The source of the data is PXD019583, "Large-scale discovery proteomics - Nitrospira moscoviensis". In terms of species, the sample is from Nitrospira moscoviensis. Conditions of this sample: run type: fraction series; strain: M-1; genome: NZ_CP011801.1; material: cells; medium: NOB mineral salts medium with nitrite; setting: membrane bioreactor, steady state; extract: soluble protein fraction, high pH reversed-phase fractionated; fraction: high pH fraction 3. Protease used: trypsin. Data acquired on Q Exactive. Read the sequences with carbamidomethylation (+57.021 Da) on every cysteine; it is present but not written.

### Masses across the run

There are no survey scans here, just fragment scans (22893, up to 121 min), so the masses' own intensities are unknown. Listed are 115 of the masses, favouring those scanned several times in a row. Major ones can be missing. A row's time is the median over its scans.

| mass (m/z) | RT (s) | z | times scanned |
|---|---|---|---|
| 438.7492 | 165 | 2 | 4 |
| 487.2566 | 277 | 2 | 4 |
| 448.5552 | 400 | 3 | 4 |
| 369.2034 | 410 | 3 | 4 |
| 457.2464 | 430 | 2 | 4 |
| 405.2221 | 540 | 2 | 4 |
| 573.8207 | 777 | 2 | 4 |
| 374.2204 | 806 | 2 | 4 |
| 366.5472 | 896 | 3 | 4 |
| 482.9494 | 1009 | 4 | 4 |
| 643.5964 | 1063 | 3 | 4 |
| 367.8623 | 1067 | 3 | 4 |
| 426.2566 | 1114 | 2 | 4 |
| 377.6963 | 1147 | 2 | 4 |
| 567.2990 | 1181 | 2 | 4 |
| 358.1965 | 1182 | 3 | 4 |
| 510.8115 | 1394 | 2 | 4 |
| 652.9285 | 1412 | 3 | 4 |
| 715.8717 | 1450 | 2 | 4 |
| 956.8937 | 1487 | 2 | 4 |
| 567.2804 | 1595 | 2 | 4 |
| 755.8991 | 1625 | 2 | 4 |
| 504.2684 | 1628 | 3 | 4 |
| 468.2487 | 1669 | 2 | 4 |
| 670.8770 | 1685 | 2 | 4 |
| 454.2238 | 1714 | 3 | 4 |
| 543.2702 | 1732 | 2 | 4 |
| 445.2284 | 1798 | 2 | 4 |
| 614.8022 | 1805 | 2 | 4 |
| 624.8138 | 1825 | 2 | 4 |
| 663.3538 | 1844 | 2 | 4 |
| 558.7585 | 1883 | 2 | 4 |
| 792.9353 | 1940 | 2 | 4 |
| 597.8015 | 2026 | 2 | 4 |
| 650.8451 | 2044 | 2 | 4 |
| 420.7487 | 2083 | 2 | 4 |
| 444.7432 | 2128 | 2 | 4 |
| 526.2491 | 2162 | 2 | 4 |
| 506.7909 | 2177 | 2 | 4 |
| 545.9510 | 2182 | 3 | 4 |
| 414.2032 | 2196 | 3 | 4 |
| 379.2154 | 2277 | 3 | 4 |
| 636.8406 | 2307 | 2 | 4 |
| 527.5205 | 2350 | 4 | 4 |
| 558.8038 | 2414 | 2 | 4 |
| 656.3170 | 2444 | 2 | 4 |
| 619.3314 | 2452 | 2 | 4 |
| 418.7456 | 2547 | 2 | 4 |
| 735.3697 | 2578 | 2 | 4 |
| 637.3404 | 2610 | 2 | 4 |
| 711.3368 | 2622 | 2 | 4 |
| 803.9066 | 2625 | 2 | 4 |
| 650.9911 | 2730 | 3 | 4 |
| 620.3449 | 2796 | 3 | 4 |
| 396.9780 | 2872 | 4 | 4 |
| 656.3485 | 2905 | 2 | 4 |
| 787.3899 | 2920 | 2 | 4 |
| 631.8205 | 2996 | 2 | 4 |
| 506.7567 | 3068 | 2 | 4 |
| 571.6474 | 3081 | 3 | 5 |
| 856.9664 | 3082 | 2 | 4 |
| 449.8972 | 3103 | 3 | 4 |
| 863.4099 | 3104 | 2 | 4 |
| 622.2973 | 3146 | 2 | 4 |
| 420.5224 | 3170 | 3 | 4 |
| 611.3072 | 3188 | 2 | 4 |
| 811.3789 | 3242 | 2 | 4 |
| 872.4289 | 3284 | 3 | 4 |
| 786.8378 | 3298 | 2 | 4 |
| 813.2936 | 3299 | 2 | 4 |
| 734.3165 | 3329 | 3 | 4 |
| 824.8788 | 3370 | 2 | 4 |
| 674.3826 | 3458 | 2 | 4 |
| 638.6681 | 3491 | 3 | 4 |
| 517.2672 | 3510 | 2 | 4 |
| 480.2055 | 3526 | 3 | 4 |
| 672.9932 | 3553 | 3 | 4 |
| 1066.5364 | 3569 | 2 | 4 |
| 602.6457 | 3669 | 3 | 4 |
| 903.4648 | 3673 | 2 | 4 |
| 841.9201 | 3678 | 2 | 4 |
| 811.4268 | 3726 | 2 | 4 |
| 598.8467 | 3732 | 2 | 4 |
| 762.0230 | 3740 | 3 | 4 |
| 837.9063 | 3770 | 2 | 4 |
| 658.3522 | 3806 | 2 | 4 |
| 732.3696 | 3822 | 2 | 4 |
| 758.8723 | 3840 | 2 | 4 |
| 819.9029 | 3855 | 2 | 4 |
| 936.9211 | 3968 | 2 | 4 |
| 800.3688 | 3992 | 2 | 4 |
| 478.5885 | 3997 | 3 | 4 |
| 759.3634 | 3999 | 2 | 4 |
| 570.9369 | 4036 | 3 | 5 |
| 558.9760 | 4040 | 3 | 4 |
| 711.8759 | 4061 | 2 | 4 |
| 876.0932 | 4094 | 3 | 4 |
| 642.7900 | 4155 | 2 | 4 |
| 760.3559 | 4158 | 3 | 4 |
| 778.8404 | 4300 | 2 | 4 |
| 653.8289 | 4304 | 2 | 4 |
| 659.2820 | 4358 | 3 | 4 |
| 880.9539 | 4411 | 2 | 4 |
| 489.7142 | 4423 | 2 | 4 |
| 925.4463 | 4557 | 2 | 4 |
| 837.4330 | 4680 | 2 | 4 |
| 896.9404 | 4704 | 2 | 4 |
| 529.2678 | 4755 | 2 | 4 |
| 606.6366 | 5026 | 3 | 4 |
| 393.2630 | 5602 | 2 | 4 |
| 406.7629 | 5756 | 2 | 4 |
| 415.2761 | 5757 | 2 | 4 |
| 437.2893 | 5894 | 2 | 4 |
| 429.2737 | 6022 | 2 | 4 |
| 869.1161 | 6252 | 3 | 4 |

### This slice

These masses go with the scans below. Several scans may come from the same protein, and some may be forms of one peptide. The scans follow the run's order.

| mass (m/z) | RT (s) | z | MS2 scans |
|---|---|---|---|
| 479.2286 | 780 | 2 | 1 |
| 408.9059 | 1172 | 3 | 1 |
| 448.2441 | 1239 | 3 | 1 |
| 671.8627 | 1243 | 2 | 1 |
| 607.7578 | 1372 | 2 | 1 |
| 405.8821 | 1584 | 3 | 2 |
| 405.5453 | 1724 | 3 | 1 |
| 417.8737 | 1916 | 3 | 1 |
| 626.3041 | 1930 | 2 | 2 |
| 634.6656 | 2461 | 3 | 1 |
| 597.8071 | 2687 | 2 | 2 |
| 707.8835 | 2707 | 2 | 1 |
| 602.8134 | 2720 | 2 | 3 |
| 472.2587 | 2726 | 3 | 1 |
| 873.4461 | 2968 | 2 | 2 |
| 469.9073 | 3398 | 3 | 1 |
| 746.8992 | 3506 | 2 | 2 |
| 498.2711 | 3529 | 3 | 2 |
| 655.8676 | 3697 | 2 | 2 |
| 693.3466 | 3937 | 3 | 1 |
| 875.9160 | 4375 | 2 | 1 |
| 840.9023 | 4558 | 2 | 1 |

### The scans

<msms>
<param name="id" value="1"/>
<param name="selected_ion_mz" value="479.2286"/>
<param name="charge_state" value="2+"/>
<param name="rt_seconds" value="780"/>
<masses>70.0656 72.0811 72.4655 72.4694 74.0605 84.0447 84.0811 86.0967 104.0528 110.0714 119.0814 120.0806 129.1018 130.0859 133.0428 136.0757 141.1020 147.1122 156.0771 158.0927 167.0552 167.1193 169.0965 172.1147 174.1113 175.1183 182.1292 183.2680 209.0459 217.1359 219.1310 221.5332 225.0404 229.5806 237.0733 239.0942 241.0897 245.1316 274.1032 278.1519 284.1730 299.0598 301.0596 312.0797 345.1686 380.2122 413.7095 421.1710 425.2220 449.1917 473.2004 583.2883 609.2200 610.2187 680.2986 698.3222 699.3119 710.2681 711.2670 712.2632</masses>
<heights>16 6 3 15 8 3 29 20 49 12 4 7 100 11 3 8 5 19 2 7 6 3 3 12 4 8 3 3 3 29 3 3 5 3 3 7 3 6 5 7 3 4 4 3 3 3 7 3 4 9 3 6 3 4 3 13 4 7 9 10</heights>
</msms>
Peak annotations: 147.1122 y1, 278.1519 y2, 425.2220 y3, 583.2883 y5, 698.3222 y6, 413.7095 y7^2, 680.2986 b6, 129.1018 y1-H2O, 130.0859 y1-NH3, 274.1032 internal DGT, 421.1710 internal DGTF, 74.0605 imm. T, 84.0811 imm. K-NH3, 104.0528 imm. M, 120.0806 imm. F
What it could be:
- MKDGTFMK 99%

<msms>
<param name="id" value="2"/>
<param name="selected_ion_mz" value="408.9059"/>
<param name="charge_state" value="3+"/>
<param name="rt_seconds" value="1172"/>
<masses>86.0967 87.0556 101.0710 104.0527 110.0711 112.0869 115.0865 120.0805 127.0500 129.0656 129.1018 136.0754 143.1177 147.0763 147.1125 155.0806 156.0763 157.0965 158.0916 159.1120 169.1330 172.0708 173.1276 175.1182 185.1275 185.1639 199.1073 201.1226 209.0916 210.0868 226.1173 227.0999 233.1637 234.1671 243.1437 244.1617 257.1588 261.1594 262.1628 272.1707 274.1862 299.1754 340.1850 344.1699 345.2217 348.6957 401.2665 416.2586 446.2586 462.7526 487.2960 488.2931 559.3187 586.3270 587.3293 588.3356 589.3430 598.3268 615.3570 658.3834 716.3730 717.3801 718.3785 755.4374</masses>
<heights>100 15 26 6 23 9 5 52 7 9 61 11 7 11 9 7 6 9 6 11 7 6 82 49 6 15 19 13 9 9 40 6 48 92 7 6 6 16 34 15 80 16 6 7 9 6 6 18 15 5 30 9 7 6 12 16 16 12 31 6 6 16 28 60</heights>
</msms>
Peak annotations: 175.1182 y1, 274.1862 y2, 559.3187 y5, 658.3834 y6, 755.4374 y7, 157.0965 b2, 158.0916 y1-NH3, 257.1588 y2-NH3, 129.1018 a2, 87.0556 imm. N, 112.0869 imm. R-NH3
What it could be:
- VGANKPVAVDVR 99%
Likely co-fragmented peptide: SLQAAGLR/2 at m/z 408.24, with 201.1226 b2, 345.2217 y3, 416.2586 y4, 487.2960 y5, 615.3570 y6

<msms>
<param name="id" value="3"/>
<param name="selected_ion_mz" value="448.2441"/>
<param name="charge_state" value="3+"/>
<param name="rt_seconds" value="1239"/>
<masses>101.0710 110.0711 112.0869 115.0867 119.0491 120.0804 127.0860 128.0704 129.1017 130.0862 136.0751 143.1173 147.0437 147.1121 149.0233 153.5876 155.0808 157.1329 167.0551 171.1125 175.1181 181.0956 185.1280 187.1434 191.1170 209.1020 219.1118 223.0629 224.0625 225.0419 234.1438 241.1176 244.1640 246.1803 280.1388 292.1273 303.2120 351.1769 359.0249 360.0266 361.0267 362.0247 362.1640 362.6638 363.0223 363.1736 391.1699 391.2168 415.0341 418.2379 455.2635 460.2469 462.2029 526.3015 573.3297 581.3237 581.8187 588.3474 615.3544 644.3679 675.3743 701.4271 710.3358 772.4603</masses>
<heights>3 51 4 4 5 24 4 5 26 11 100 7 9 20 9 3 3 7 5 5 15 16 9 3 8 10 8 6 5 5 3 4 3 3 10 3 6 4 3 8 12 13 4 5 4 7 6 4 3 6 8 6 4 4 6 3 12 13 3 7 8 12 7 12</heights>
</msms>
Peak annotations: 147.1121 y1, 303.2120 y2, 418.2379 y3, 588.3474 y5, 701.4271 y6, 772.4603 y7, 455.2635 y8^2, 526.3015 y10^2, 292.1273 b2, 129.1017 y1-H2O, 130.0862 y1-NH3, 581.3237 y11-H2O^2, 581.8187 y11-NH3^2, 143.1173 internal LG-CO, 157.1329 internal AL-CO, 171.1125 internal LG, 185.1280 internal AL, 209.1020 internal AH, 280.1388 internal AAH, 351.1769 internal AAHA, 101.0710 imm. Q, 110.0711 imm. H, 112.0869 imm. R-NH3, 136.0751 imm. Y
What it could be:
- YQAAHALGIDRK 99%

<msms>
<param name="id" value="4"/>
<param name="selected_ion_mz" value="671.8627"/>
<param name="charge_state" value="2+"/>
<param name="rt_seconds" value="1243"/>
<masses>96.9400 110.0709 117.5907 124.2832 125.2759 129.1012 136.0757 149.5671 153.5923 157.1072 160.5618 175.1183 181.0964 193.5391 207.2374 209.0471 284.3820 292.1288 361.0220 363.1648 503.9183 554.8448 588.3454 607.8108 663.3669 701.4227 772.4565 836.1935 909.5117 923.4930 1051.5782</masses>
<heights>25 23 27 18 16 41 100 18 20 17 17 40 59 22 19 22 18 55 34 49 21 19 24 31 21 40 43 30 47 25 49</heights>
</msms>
The same neutral mass as scan 3, at another charge and at about the same time. The peaks in common include scan 3's b2, y5, y6 and y7.
Peak annotations: 588.3454 y5, 701.4227 y6, 772.4565 y7, 909.5117 y8, 1051.5782 y10, 292.1288 b2, 363.1648 b3, 129.1012 y1-H2O, 110.0709 imm. H, 136.0757 imm. Y
What it could be:
- YQAAHALGIDRK 99%

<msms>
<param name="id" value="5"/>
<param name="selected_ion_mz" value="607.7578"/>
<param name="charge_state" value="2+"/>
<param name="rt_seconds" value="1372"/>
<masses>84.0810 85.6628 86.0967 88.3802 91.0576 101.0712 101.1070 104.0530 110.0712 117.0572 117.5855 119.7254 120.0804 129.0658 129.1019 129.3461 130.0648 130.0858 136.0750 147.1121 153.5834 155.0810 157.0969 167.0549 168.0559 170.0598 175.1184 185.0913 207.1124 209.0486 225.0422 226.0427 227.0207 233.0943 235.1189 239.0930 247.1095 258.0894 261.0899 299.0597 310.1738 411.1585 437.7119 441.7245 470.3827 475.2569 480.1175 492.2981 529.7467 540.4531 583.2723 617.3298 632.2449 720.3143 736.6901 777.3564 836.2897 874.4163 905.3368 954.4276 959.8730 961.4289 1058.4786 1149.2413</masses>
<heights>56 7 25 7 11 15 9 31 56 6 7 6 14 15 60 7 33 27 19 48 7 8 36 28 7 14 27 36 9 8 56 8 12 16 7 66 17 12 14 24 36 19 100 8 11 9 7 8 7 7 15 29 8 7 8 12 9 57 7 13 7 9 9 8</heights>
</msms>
Peak annotations: 147.1121 y1, 310.1738 y2, 583.2723 y5, 954.4276 y8, 261.0899 b2, 632.2449 b5, 905.3368 b8, 129.1019 y1-H2O, 130.0858 y1-NH3, 233.0943 a2, 411.1585 internal HSAD, 84.0810 imm. K-NH3, 101.1070 imm. K, 104.0530 imm. M, 110.0712 imm. H, 120.0804 imm. F, 136.0750 imm. Y
What it could be:
- MESFHSADYK 90%

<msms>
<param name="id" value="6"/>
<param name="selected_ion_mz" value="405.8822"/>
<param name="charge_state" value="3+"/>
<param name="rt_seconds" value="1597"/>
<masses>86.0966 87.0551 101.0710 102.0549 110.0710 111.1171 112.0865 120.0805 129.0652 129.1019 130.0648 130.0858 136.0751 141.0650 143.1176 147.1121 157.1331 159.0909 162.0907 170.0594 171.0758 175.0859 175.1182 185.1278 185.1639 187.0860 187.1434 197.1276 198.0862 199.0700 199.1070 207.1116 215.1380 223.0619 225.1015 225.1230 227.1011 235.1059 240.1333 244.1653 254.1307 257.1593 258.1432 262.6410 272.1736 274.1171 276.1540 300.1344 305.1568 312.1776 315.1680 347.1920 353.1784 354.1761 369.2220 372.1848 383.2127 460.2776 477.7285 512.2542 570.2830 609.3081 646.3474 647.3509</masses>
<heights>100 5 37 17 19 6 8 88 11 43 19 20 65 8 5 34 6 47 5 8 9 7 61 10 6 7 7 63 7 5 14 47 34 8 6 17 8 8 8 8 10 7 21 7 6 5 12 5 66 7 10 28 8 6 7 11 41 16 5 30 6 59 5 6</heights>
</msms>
Peak annotations: 147.1121 y1, 276.1540 y2, 347.1920 y3, 460.2776 y4, 646.3474 y5, 372.1848 b3, 570.2830 b5, 129.1019 y1-H2O, 130.0858 y1-NH3, 258.1432 y2-H2O, 315.1680 y5-NH3^2, 354.1761 b3-H2O, 86.0966 imm. L/I, 87.0551 imm. N, 102.0549 imm. E, 159.0909 imm. W
What it could be:
- KNEPTWLAEK 99%

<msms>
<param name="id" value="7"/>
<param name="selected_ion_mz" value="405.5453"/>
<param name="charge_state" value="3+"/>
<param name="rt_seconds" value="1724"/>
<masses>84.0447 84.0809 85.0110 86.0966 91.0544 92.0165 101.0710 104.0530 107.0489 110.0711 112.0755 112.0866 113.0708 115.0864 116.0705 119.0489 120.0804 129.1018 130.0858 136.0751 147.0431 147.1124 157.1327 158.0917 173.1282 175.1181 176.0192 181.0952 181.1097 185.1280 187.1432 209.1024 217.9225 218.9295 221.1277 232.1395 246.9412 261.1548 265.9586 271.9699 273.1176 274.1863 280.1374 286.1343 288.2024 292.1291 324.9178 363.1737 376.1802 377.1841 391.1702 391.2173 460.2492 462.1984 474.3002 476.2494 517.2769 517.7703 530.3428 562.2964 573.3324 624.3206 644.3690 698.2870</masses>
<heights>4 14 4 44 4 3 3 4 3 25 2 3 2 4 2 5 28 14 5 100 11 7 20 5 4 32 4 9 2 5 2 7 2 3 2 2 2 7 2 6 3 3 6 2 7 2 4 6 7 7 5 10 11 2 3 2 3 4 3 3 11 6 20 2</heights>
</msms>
Compared with scan 3, the neutral mass is about 128.10 Da lighter. Shared peaks include that scan's b2. Moved by the same mass, divided by the ion's charge: that scan's y2 to 175.1181 (y1 here), y5 to 460.2492 (y4 here), y6 to 573.3324 (y5 here), y7 to 644.3690 (y6 here), y8^2 to 391.2173 (y7^2 here).
Peak annotations: 175.1181 y1, 460.2492 y4, 573.3324 y5, 644.3690 y6, 391.2173 y7^2, 292.1291 b2, 286.1343 b5^2, 158.0917 y1-NH3, 273.1176 y2-NH3, 517.2769 y10-H2O^2, 517.7703 y10-NH3^2, 157.1327 internal AL-CO, 185.1280 internal AL, 209.1024 internal AH, 280.1374 internal AAH, 84.0447 imm. Q-NH3, 86.0966 imm. L/I, 101.0710 imm. Q, 110.0711 imm. H, 112.0866 imm. R-NH3, 136.0751 imm. Y
What it could be:
- YQAAHALGIDR 99%

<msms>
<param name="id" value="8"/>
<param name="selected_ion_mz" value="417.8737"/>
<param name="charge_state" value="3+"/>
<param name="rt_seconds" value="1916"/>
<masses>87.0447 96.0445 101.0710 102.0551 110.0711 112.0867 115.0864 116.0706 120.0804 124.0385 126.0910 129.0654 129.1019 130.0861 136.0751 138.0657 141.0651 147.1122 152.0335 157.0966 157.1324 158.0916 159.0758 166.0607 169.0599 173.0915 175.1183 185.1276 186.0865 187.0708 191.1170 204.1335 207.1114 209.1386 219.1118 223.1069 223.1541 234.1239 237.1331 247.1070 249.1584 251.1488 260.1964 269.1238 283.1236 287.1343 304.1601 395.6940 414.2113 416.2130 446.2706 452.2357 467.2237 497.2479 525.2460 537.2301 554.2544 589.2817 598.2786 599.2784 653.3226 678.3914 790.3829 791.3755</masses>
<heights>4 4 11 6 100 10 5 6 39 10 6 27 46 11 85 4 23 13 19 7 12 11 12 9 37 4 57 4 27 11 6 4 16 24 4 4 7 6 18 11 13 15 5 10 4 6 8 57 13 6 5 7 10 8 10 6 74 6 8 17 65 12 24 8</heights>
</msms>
Peak annotations: 175.1183 y1, 304.1601 y2, 467.2237 y3, 554.2544 y4, 653.3226 y5, 790.3829 y6, 395.6940 y6^2, 452.2357 y7^2, 186.0865 b2, 287.1343 y2-NH3, 537.2301 y4-NH3, 589.2817 y9-NH3^2, 169.0599 b2-NH3, 158.0916 a2, 209.1386 internal HV-CO, 223.1541 internal LH-CO, 237.1331 internal HV, 251.1488 internal LH, 414.2113 internal YLH, 101.0710 imm. Q, 102.0551 imm. E, 110.0711 imm. H, 112.0867 imm. R-NH3, 136.0751 imm. Y
What it could be:
- GQYLHVSYER 99%

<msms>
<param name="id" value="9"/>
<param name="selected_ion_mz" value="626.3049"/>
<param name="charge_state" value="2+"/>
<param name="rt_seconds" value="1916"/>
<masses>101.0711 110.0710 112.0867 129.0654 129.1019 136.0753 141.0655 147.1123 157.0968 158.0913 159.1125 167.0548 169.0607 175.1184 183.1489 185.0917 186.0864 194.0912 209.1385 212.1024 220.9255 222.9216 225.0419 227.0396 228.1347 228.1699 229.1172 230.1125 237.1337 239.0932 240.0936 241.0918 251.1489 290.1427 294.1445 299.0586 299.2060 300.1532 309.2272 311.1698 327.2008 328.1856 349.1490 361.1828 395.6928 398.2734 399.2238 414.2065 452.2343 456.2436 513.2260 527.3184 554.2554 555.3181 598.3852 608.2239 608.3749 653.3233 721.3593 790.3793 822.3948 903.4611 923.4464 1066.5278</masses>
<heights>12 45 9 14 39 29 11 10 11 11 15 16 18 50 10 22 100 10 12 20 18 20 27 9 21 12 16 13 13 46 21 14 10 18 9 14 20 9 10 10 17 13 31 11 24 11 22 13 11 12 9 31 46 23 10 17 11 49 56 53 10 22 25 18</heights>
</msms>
Same neutral mass as scan 8, at another charge and at about the same time. Recurring here: scan 8's b2, y1, y4, y5, y6, y6^2 and y7^2.
Peak annotations: 175.1184 y1, 554.2554 y4, 653.3233 y5, 790.3793 y6, 395.6928 y6^2, 903.4611 y7, 452.2343 y7^2, 1066.5278 y8, 186.0864 b2, 349.1490 b3, 300.1532 b5^2, 169.0607 b2-NH3, 158.0913 a2, 101.0711 imm. Q, 110.0710 imm. H, 112.0867 imm. R-NH3, 136.0753 imm. Y
What it could be:
- GQYLHVSYER 99%

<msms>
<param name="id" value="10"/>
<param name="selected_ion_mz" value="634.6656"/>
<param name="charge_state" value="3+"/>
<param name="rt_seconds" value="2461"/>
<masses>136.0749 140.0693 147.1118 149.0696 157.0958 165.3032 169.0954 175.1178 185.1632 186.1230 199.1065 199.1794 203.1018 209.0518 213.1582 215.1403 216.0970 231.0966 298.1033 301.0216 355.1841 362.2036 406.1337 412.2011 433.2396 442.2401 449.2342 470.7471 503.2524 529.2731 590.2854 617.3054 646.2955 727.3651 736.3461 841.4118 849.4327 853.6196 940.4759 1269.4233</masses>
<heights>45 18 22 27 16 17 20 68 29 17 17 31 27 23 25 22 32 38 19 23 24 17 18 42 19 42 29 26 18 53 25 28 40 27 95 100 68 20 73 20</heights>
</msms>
Peak annotations: 147.1118 y1, 362.2036 y4, 449.2342 y5, 736.3461 y8, 849.4327 y9, 442.2401 b4, 529.2731 b5, 727.3651 b7, 841.4118 b8, 940.4759 b9, 470.7471 b9^2, 186.1230 y2-H2O, 355.1841 b7-H2O^2, 412.2011 b8-H2O^2, 185.1632 internal VL-CO, 199.1065 internal PT, 213.1582 internal VL, 215.1403 internal IT, 216.0970 internal TN
What it could be:
- RVADSPTNVLITGESGTGK 99%

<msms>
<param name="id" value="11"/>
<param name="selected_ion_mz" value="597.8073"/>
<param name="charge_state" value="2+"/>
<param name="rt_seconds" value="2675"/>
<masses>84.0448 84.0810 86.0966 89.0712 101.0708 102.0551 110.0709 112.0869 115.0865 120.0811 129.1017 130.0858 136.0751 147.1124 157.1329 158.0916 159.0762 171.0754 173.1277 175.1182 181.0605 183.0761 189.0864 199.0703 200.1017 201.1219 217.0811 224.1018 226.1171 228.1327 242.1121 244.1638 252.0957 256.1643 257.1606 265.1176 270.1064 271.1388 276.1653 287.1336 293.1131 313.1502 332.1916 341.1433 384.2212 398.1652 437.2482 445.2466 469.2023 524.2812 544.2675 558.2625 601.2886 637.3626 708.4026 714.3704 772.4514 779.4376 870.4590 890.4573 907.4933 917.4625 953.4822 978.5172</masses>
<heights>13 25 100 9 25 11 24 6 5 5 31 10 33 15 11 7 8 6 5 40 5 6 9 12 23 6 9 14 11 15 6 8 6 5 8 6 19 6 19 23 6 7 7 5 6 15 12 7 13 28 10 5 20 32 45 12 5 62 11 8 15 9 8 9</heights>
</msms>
Peak annotations: 175.1182 y1, 437.2482 y3, 524.2812 y4, 637.3626 y5, 708.4026 y6, 779.4376 y7, 907.4933 y8, 217.0811 b2, 158.0916 y1-NH3, 257.1606 y2-NH3, 445.2466 y8-H2O^2, 199.0703 b2-H2O, 270.1064 b3-H2O, 398.1652 b4-H2O, 469.2023 b5-H2O, 102.0551 a1, 189.0864 a2, 159.0762 internal SA, 173.1277 internal LS-CO, 200.1017 internal AQ, 201.1219 internal LS, 256.1643 internal AAL, 271.1388 internal AQA, 287.1336 internal SAQ, 384.2212 internal QAAL, 84.0448 imm. E-H2O, 86.0966 imm. L/I, 101.0708 imm. Q, 112.0869 imm. R-NH3, 136.0751 imm. Y
What it could be:
- ESAQAALSYVR 99%

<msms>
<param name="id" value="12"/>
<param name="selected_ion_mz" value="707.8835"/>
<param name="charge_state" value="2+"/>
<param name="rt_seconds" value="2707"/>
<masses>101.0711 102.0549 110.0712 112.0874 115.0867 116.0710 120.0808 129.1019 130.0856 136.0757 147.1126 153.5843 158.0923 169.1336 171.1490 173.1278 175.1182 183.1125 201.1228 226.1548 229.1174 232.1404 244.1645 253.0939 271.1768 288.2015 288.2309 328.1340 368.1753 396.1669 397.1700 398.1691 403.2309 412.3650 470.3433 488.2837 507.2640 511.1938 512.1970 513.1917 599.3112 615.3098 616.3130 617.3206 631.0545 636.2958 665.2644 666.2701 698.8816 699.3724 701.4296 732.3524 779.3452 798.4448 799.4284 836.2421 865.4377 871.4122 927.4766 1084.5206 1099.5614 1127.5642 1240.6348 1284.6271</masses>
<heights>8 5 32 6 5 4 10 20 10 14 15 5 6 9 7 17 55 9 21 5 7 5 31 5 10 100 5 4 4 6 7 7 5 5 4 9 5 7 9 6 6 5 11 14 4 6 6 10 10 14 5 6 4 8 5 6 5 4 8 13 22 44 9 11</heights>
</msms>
Peak annotations: 175.1182 y1, 288.2015 y2, 488.2837 y4, 617.3206 y5, 732.3524 y6, 201.1228 b2, 798.4448 b8, 927.4766 b9, 1127.5642 b11, 1240.6348 b12, 158.0923 y1-NH3, 271.1768 y2-NH3, 599.3112 y5-H2O, 871.4122 y7-NH3, 1084.5206 y10-NH3, 183.1125 b2-H2O, 173.1278 a2, 698.8816 precursor-H2O^2, 699.3724 precursor-NH3^2, 102.0549 imm. E, 112.0874 imm. R-NH3
What it could be:
- ISLGGVRDEAEIR 99%

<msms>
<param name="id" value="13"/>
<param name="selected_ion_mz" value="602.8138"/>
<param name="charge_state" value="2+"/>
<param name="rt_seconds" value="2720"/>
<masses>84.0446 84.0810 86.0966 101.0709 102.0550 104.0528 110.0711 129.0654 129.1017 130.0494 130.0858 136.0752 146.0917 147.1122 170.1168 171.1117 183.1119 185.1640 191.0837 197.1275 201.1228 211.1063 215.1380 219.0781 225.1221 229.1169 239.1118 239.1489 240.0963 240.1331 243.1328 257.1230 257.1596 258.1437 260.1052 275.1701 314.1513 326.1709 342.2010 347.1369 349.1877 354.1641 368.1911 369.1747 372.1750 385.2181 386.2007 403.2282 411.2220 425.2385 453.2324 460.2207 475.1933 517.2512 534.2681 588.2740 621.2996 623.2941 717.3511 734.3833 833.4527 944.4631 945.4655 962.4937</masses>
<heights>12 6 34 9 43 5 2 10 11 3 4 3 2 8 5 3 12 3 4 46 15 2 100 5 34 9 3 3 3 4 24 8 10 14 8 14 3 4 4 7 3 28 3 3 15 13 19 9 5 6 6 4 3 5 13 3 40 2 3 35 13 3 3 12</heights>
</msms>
Peak annotations: 147.1122 y1, 275.1701 y2, 403.2282 y3, 534.2681 y4, 621.2996 y5, 734.3833 y6, 833.4527 y7, 962.4937 y8, 243.1328 b2, 372.1750 b3, 129.1017 y1-H2O, 130.0858 y1-NH3, 257.1596 y2-H2O, 258.1437 y2-NH3, 385.2181 y3-H2O, 386.2007 y3-NH3, 717.3511 y6-NH3, 945.4655 y8-NH3, 225.1221 b2-H2O, 354.1641 b3-H2O, 453.2324 b4-H2O, 102.0550 a1, 215.1380 a2, 183.1119 internal LS-H2O, 191.0837 internal SM-CO, 201.1228 internal LS, 211.1063 internal EV-H2O, 219.0781 internal SM, 229.1169 internal EV, 257.1230 internal QQ, 260.1052 internal MQ, 342.2010 internal IEV, 347.1369 internal SMQ, 460.2207 internal LSMQ, 475.1933 internal SMQQ, 84.0446 imm. E-H2O, 84.0810 imm. K-NH3, 86.0966 imm. L/I, 101.0709 imm. Q, 104.0528 imm. M
What it could be:
- EIEVLSMQQK 99%

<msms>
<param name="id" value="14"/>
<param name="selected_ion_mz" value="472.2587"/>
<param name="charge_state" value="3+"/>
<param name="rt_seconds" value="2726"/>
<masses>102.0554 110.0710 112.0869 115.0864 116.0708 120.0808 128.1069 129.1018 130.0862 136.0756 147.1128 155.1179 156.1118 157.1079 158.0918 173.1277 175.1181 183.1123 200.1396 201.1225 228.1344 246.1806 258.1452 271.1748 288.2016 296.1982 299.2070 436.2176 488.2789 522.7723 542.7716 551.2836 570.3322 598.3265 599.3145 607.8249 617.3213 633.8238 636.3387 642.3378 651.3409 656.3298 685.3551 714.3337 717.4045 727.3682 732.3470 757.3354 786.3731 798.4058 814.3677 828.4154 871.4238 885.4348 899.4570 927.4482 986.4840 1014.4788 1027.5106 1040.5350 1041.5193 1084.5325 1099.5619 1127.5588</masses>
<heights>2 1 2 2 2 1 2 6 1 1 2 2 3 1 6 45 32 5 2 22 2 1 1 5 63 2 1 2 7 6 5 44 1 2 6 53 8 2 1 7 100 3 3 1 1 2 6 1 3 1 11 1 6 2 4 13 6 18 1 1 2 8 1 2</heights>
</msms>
Same neutral mass as scan 12, in a different charge state and at about the same time. Recurring here: that scan's b2, b11, y1, y2, y4, y5 and y6.
Peak annotations: 175.1181 y1, 288.2016 y2, 488.2789 y4, 617.3213 y5, 732.3470 y6, 522.7723 y9^2, 551.2836 y10^2, 607.8249 y11^2, 651.3409 y12^2, 201.1225 b2, 1127.5588 b11, 157.1079 y1-H2O, 158.0918 y1-NH3, 271.1748 y2-NH3, 599.3145 y5-H2O, 714.3337 y6-H2O, 871.4238 y7-NH3, 436.2176 y7-NH3^2, 1027.5106 y9-NH3, 1084.5325 y10-NH3, 542.7716 y10-NH3^2, 642.3378 y12-H2O^2, 183.1123 b2-H2O, 296.1982 b3-H2O, 173.1277 a2, 1099.5619 a11, 228.1344 internal LGG, 258.1452 internal SLG, 102.0554 imm. E, 112.0869 imm. R-NH3
What it could be:
- ISLGGVRDEAEIR 99%

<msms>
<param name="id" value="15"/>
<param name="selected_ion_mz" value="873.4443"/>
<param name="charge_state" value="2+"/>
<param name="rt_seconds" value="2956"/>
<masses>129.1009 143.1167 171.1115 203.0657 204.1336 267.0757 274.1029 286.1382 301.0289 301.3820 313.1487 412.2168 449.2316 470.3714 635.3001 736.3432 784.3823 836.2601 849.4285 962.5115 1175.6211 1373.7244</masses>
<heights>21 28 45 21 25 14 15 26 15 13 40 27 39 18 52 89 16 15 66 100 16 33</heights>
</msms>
Against scan 10, the neutral mass is about 156.10 Da lighter. The peaks in common include that scan's y5, y8 and y9. Shifted by that mass: scan 10's b4 to 286.1382 (b3 here), b9 to 784.3823 (b8 here).
Peak annotations: 204.1336 y2, 449.2316 y5, 635.3001 y7, 736.3432 y8, 849.4285 y9, 962.5115 y10, 1175.6211 y12, 1373.7244 y14, 171.1115 b2, 286.1382 b3, 784.3823 b8, 129.1009 y1-H2O, 143.1167 a2, 203.0657 internal DS, 274.1029 internal ADS, 313.1487 internal PTN, 412.2168 internal PTNV
What it could be:
- VADSPTNVLITGESGTGK 99%

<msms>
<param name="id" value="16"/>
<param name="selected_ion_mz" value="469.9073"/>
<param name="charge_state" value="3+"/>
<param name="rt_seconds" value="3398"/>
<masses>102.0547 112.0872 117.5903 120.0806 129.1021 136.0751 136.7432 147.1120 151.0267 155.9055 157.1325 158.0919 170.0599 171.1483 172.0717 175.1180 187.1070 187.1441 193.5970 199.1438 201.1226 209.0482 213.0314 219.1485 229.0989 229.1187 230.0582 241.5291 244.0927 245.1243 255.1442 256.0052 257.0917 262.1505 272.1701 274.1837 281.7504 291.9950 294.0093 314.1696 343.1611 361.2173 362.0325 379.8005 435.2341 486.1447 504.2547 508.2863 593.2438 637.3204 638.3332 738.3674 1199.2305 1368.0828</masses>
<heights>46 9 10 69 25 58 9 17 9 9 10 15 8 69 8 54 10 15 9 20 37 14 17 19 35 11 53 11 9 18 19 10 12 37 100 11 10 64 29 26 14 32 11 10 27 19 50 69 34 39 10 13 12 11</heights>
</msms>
Peak annotations: 175.1180 y1, 262.1505 y2, 361.2173 y3, 508.2863 y4, 637.3204 y5, 738.3674 y6, 199.1438 b2, 314.1696 b3, 158.0919 y1-NH3, 245.1243 y2-NH3, 171.1483 a2, 343.1611 internal DLN, 102.0547 imm. E, 112.0872 imm. R-NH3, 120.0806 imm. F
What it could be:
- VVDLNETEFVSR 99%

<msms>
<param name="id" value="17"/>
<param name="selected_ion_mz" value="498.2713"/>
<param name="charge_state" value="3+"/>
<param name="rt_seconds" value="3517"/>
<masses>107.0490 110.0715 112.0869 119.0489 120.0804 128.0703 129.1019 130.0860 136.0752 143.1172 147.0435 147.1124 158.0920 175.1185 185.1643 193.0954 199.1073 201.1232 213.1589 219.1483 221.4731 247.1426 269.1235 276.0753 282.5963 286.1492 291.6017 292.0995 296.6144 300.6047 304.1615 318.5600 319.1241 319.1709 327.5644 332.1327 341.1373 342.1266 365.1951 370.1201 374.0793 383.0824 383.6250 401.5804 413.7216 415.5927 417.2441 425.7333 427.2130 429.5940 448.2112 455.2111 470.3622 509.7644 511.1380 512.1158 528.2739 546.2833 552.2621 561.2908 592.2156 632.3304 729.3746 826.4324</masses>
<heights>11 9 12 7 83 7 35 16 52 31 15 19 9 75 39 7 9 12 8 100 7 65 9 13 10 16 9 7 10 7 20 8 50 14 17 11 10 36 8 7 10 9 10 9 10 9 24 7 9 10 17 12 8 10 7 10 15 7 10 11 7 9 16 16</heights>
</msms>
Peak annotations: 175.1185 y1, 319.1709 y3, 448.2112 y4, 561.2908 y5, 632.3304 y6, 729.3746 y7, 365.1951 y7^2, 826.4324 y8, 413.7216 y8^2, 213.1589 b2, 158.0920 y1-NH3, 185.1643 a2, 342.1266 internal PED, 455.2111 internal PEDL, 552.2621 internal PEDLP, 112.0869 imm. R-NH3
What it could be:
- IVPEDLPPAIEGSR 99%

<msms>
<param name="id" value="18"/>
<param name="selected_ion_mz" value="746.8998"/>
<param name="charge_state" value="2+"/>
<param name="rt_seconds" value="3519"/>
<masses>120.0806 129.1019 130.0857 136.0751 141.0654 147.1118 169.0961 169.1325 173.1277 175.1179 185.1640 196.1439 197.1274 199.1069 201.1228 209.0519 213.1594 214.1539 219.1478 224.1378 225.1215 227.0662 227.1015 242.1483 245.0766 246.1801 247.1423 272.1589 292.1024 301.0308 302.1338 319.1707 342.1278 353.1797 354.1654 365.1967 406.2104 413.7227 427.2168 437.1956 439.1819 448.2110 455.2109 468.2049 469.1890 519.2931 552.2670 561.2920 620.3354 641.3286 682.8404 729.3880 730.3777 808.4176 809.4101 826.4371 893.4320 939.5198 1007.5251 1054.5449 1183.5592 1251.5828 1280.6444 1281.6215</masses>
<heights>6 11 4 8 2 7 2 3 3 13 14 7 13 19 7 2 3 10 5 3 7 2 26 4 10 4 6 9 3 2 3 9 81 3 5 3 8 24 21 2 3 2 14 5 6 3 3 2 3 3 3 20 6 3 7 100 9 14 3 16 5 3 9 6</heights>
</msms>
The same neutral mass as scan 17, in a different charge state and at about the same time. The peaks in common include scan 17's y1, y3, y4, y5, y7, y7^2, y8 and y8^2.
Peak annotations: 175.1179 y1, 319.1707 y3, 448.2110 y4, 561.2920 y5, 729.3880 y7, 365.1967 y7^2, 826.4371 y8, 413.7227 y8^2, 939.5198 y9, 1054.5449 y10, 1280.6444 y12, 213.1594 b2, 808.4176 y8-H2O, 809.4101 y8-NH3, 185.1640 a2, 342.1278 internal PED, 455.2109 internal PEDL, 552.2670 internal PEDLP
What it could be:
- IVPEDLPPAIEGSR 99%

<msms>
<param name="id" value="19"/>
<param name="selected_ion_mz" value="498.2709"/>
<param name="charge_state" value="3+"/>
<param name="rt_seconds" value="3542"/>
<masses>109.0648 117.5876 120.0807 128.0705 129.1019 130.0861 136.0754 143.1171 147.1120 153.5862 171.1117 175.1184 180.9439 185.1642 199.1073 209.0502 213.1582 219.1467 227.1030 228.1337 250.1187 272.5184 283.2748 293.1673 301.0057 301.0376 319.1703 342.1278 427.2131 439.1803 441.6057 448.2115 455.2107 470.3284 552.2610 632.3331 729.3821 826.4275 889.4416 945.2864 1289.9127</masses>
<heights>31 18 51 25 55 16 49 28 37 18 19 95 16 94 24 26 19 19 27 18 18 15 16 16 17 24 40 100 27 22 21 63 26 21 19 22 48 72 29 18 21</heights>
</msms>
Same precursor as scan 17 and at about the same time. Shared peaks include scan 17's b2, y1, y3, y4, y6, y7 and y8.
Peak annotations: 175.1184 y1, 319.1703 y3, 448.2115 y4, 632.3331 y6, 729.3821 y7, 826.4275 y8, 213.1582 b2, 185.1642 a2, 342.1278 internal PED, 455.2107 internal PEDL, 552.2610 internal PEDLP
What it could be:
- IVPEDLPPAIEGSR 99%

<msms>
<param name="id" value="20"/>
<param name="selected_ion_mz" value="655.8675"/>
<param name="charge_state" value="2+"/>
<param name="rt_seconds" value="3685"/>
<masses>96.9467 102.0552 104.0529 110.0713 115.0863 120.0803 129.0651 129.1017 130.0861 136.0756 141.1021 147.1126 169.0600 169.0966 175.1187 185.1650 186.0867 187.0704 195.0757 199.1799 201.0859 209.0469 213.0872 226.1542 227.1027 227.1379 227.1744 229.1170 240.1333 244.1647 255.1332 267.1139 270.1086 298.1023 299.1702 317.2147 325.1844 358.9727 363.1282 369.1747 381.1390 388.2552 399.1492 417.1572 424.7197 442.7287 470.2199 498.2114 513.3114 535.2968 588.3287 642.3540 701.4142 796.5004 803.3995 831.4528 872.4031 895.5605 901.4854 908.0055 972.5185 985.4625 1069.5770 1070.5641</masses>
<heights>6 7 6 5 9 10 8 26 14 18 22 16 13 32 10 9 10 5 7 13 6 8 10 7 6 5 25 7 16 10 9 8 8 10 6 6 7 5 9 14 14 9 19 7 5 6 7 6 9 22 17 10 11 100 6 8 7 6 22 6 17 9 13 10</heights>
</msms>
Peak annotations: 147.1126 y1, 317.2147 y3, 388.2552 y4, 588.3287 y6, 701.4142 y7, 901.4854 y9, 972.5185 y10, 1069.5770 y11, 535.2968 y11^2, 129.0651 b2, 129.1017 y1-H2O, 130.0861 y1-NH3, 442.7287 y9-NH3^2, 102.0552 imm. E
What it could be:
- AGIPAAEIAEAGLK 99%

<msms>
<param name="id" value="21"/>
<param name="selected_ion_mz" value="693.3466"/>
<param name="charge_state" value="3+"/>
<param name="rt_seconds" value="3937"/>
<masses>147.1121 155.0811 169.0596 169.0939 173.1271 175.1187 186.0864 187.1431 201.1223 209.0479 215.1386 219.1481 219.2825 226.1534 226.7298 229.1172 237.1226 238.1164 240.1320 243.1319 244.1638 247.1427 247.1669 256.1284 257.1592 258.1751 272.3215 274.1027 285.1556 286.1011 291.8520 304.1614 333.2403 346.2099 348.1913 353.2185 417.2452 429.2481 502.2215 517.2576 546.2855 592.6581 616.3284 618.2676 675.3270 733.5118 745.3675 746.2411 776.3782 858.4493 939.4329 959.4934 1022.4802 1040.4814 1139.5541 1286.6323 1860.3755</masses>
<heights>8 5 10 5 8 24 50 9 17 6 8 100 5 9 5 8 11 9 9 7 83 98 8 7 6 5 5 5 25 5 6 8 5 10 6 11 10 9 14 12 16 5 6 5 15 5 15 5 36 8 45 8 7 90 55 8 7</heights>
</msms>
Peak annotations: 147.1121 y1, 244.1638 y2, 517.2576 y5, 616.3284 y6, 745.3675 y7, 858.4493 y8, 959.4934 y9, 186.0864 b2, 285.1556 b3, 226.1534 y2-H2O, 169.0596 b2-NH3, 939.4329 b10-NH3, 257.1592 a3, 238.1164 internal TPG-H2O, 256.1284 internal TPG, 274.1027 internal TGD
What it could be:
- ANVIDSTPGTYTIEVTGDPK 90%
Likely co-fragmented peptide: VFVTYTEELER/2 at m/z 693.35, with 175.1187 y1, 247.1427 b2, 304.1614 y2, 346.2099 b3, 417.2452 y3, 546.2855 y4, 675.3270 y5, 776.3782 y6, 1040.4814 y8, 1139.5541 y9

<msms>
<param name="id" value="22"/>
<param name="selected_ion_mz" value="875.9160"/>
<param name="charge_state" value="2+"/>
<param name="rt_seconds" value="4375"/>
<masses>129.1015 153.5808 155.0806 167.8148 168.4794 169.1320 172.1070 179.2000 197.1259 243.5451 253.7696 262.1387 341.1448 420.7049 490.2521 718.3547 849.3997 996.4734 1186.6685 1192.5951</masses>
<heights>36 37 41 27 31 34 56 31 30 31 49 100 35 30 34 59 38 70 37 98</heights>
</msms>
Peak annotations: 262.1387 y2, 490.2521 y4, 718.3547 y6, 849.3997 y7, 996.4734 y8, 1192.5951 y10, 129.1015 y1-H2O, 341.1448 b4-NH3, 172.1070 a2
What it could be:
- QAGTSNPVFMLDEVDK 90%

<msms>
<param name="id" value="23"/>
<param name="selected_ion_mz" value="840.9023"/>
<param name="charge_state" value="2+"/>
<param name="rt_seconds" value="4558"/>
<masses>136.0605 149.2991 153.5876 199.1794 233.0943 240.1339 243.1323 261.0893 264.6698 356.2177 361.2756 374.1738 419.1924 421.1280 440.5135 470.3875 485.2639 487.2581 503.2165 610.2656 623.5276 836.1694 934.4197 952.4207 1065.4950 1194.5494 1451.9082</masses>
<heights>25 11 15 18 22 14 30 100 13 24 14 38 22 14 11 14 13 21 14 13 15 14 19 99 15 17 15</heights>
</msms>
Peak annotations: 952.4207 y8, 1065.4950 y9, 1194.5494 y10, 261.0893 b2, 374.1738 b3, 487.2581 b4, 934.4197 y8-H2O, 233.0943 a2, 243.1323 internal EI, 356.2177 internal EII, 419.1924 internal PGYT
What it could be:
- MEIIEIPGYTEEEK 90%

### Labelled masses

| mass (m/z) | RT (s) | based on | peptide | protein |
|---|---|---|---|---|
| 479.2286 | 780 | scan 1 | MKDGTFMK | glk |
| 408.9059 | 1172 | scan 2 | VGANKPVAVDVR | zraR |
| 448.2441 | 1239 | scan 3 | YQAAHALGIDRK | zraR |
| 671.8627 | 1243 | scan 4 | YQAAHALGIDRK | zraR |
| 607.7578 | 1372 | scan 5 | MESFHSADYK | glk |
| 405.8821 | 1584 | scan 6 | KNEPTWLAEK | glk |
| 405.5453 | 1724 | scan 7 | YQAAHALGIDR | zraR |
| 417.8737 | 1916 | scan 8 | GQYLHVSYER | glk |
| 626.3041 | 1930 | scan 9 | GQYLHVSYER | glk |
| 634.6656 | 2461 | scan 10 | RVADSPTNVLITGESGTGK | zraR |
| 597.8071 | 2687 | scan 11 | ESAQAALSYVR | lon |
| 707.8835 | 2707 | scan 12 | ISLGGVRDEAEIR | lon |
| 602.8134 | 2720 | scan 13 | EIEVLSMQQK | lon |
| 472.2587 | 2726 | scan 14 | ISLGGVRDEAEIR | lon |
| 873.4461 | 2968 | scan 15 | VADSPTNVLITGESGTGK | zraR |
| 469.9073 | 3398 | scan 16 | VVDLNETEFVSR | ilvH |
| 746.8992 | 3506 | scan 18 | IVPEDLPPAIEGSR | zraR |
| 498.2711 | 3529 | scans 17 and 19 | IVPEDLPPAIEGSR | zraR |
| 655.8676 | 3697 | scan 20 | AGIPAAEIAEAGLK | glk |
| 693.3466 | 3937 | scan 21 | ANVIDSTPGTYTIEVTGDPK | ilvH |
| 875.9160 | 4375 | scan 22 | QAGTSNPVFMLDEVDK | lon |
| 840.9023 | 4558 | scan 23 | MEIIEIPGYTEEEK | lon |

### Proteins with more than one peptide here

- Scans 1, 5, 6, 8, 9 and 20: 5 peptides of Glucokinase (glk, A0A0K2G7X1). These scans cover residues 29-38, 203-212, 231-240, 243-256 and 304-311 of its 355 residues.
- Scans 2, 3, 4, 7, 10, 15, 17, 18 and 19: 6 peptides of Transcriptional regulatory protein ZraR (zraR, A0A0K2GHG5). These scans cover residues 164-182, 272-283, 384-397 and 433-444 of its 459 residues.
- Scans 11, 12, 13, 14, 22 and 23: 5 peptides of Lon protease (lon, A0A0K2GGH6). These scans cover residues 215-224, 392-404, 424-439, 498-511 and 648-658 of its 835 residues.
- Scans 16 and 21: 2 peptides of Acetolactate synthase small subunit (ilvH, A0A0K2G8V2). These scans cover residues 73-84 and 110-129 of its 172 residues.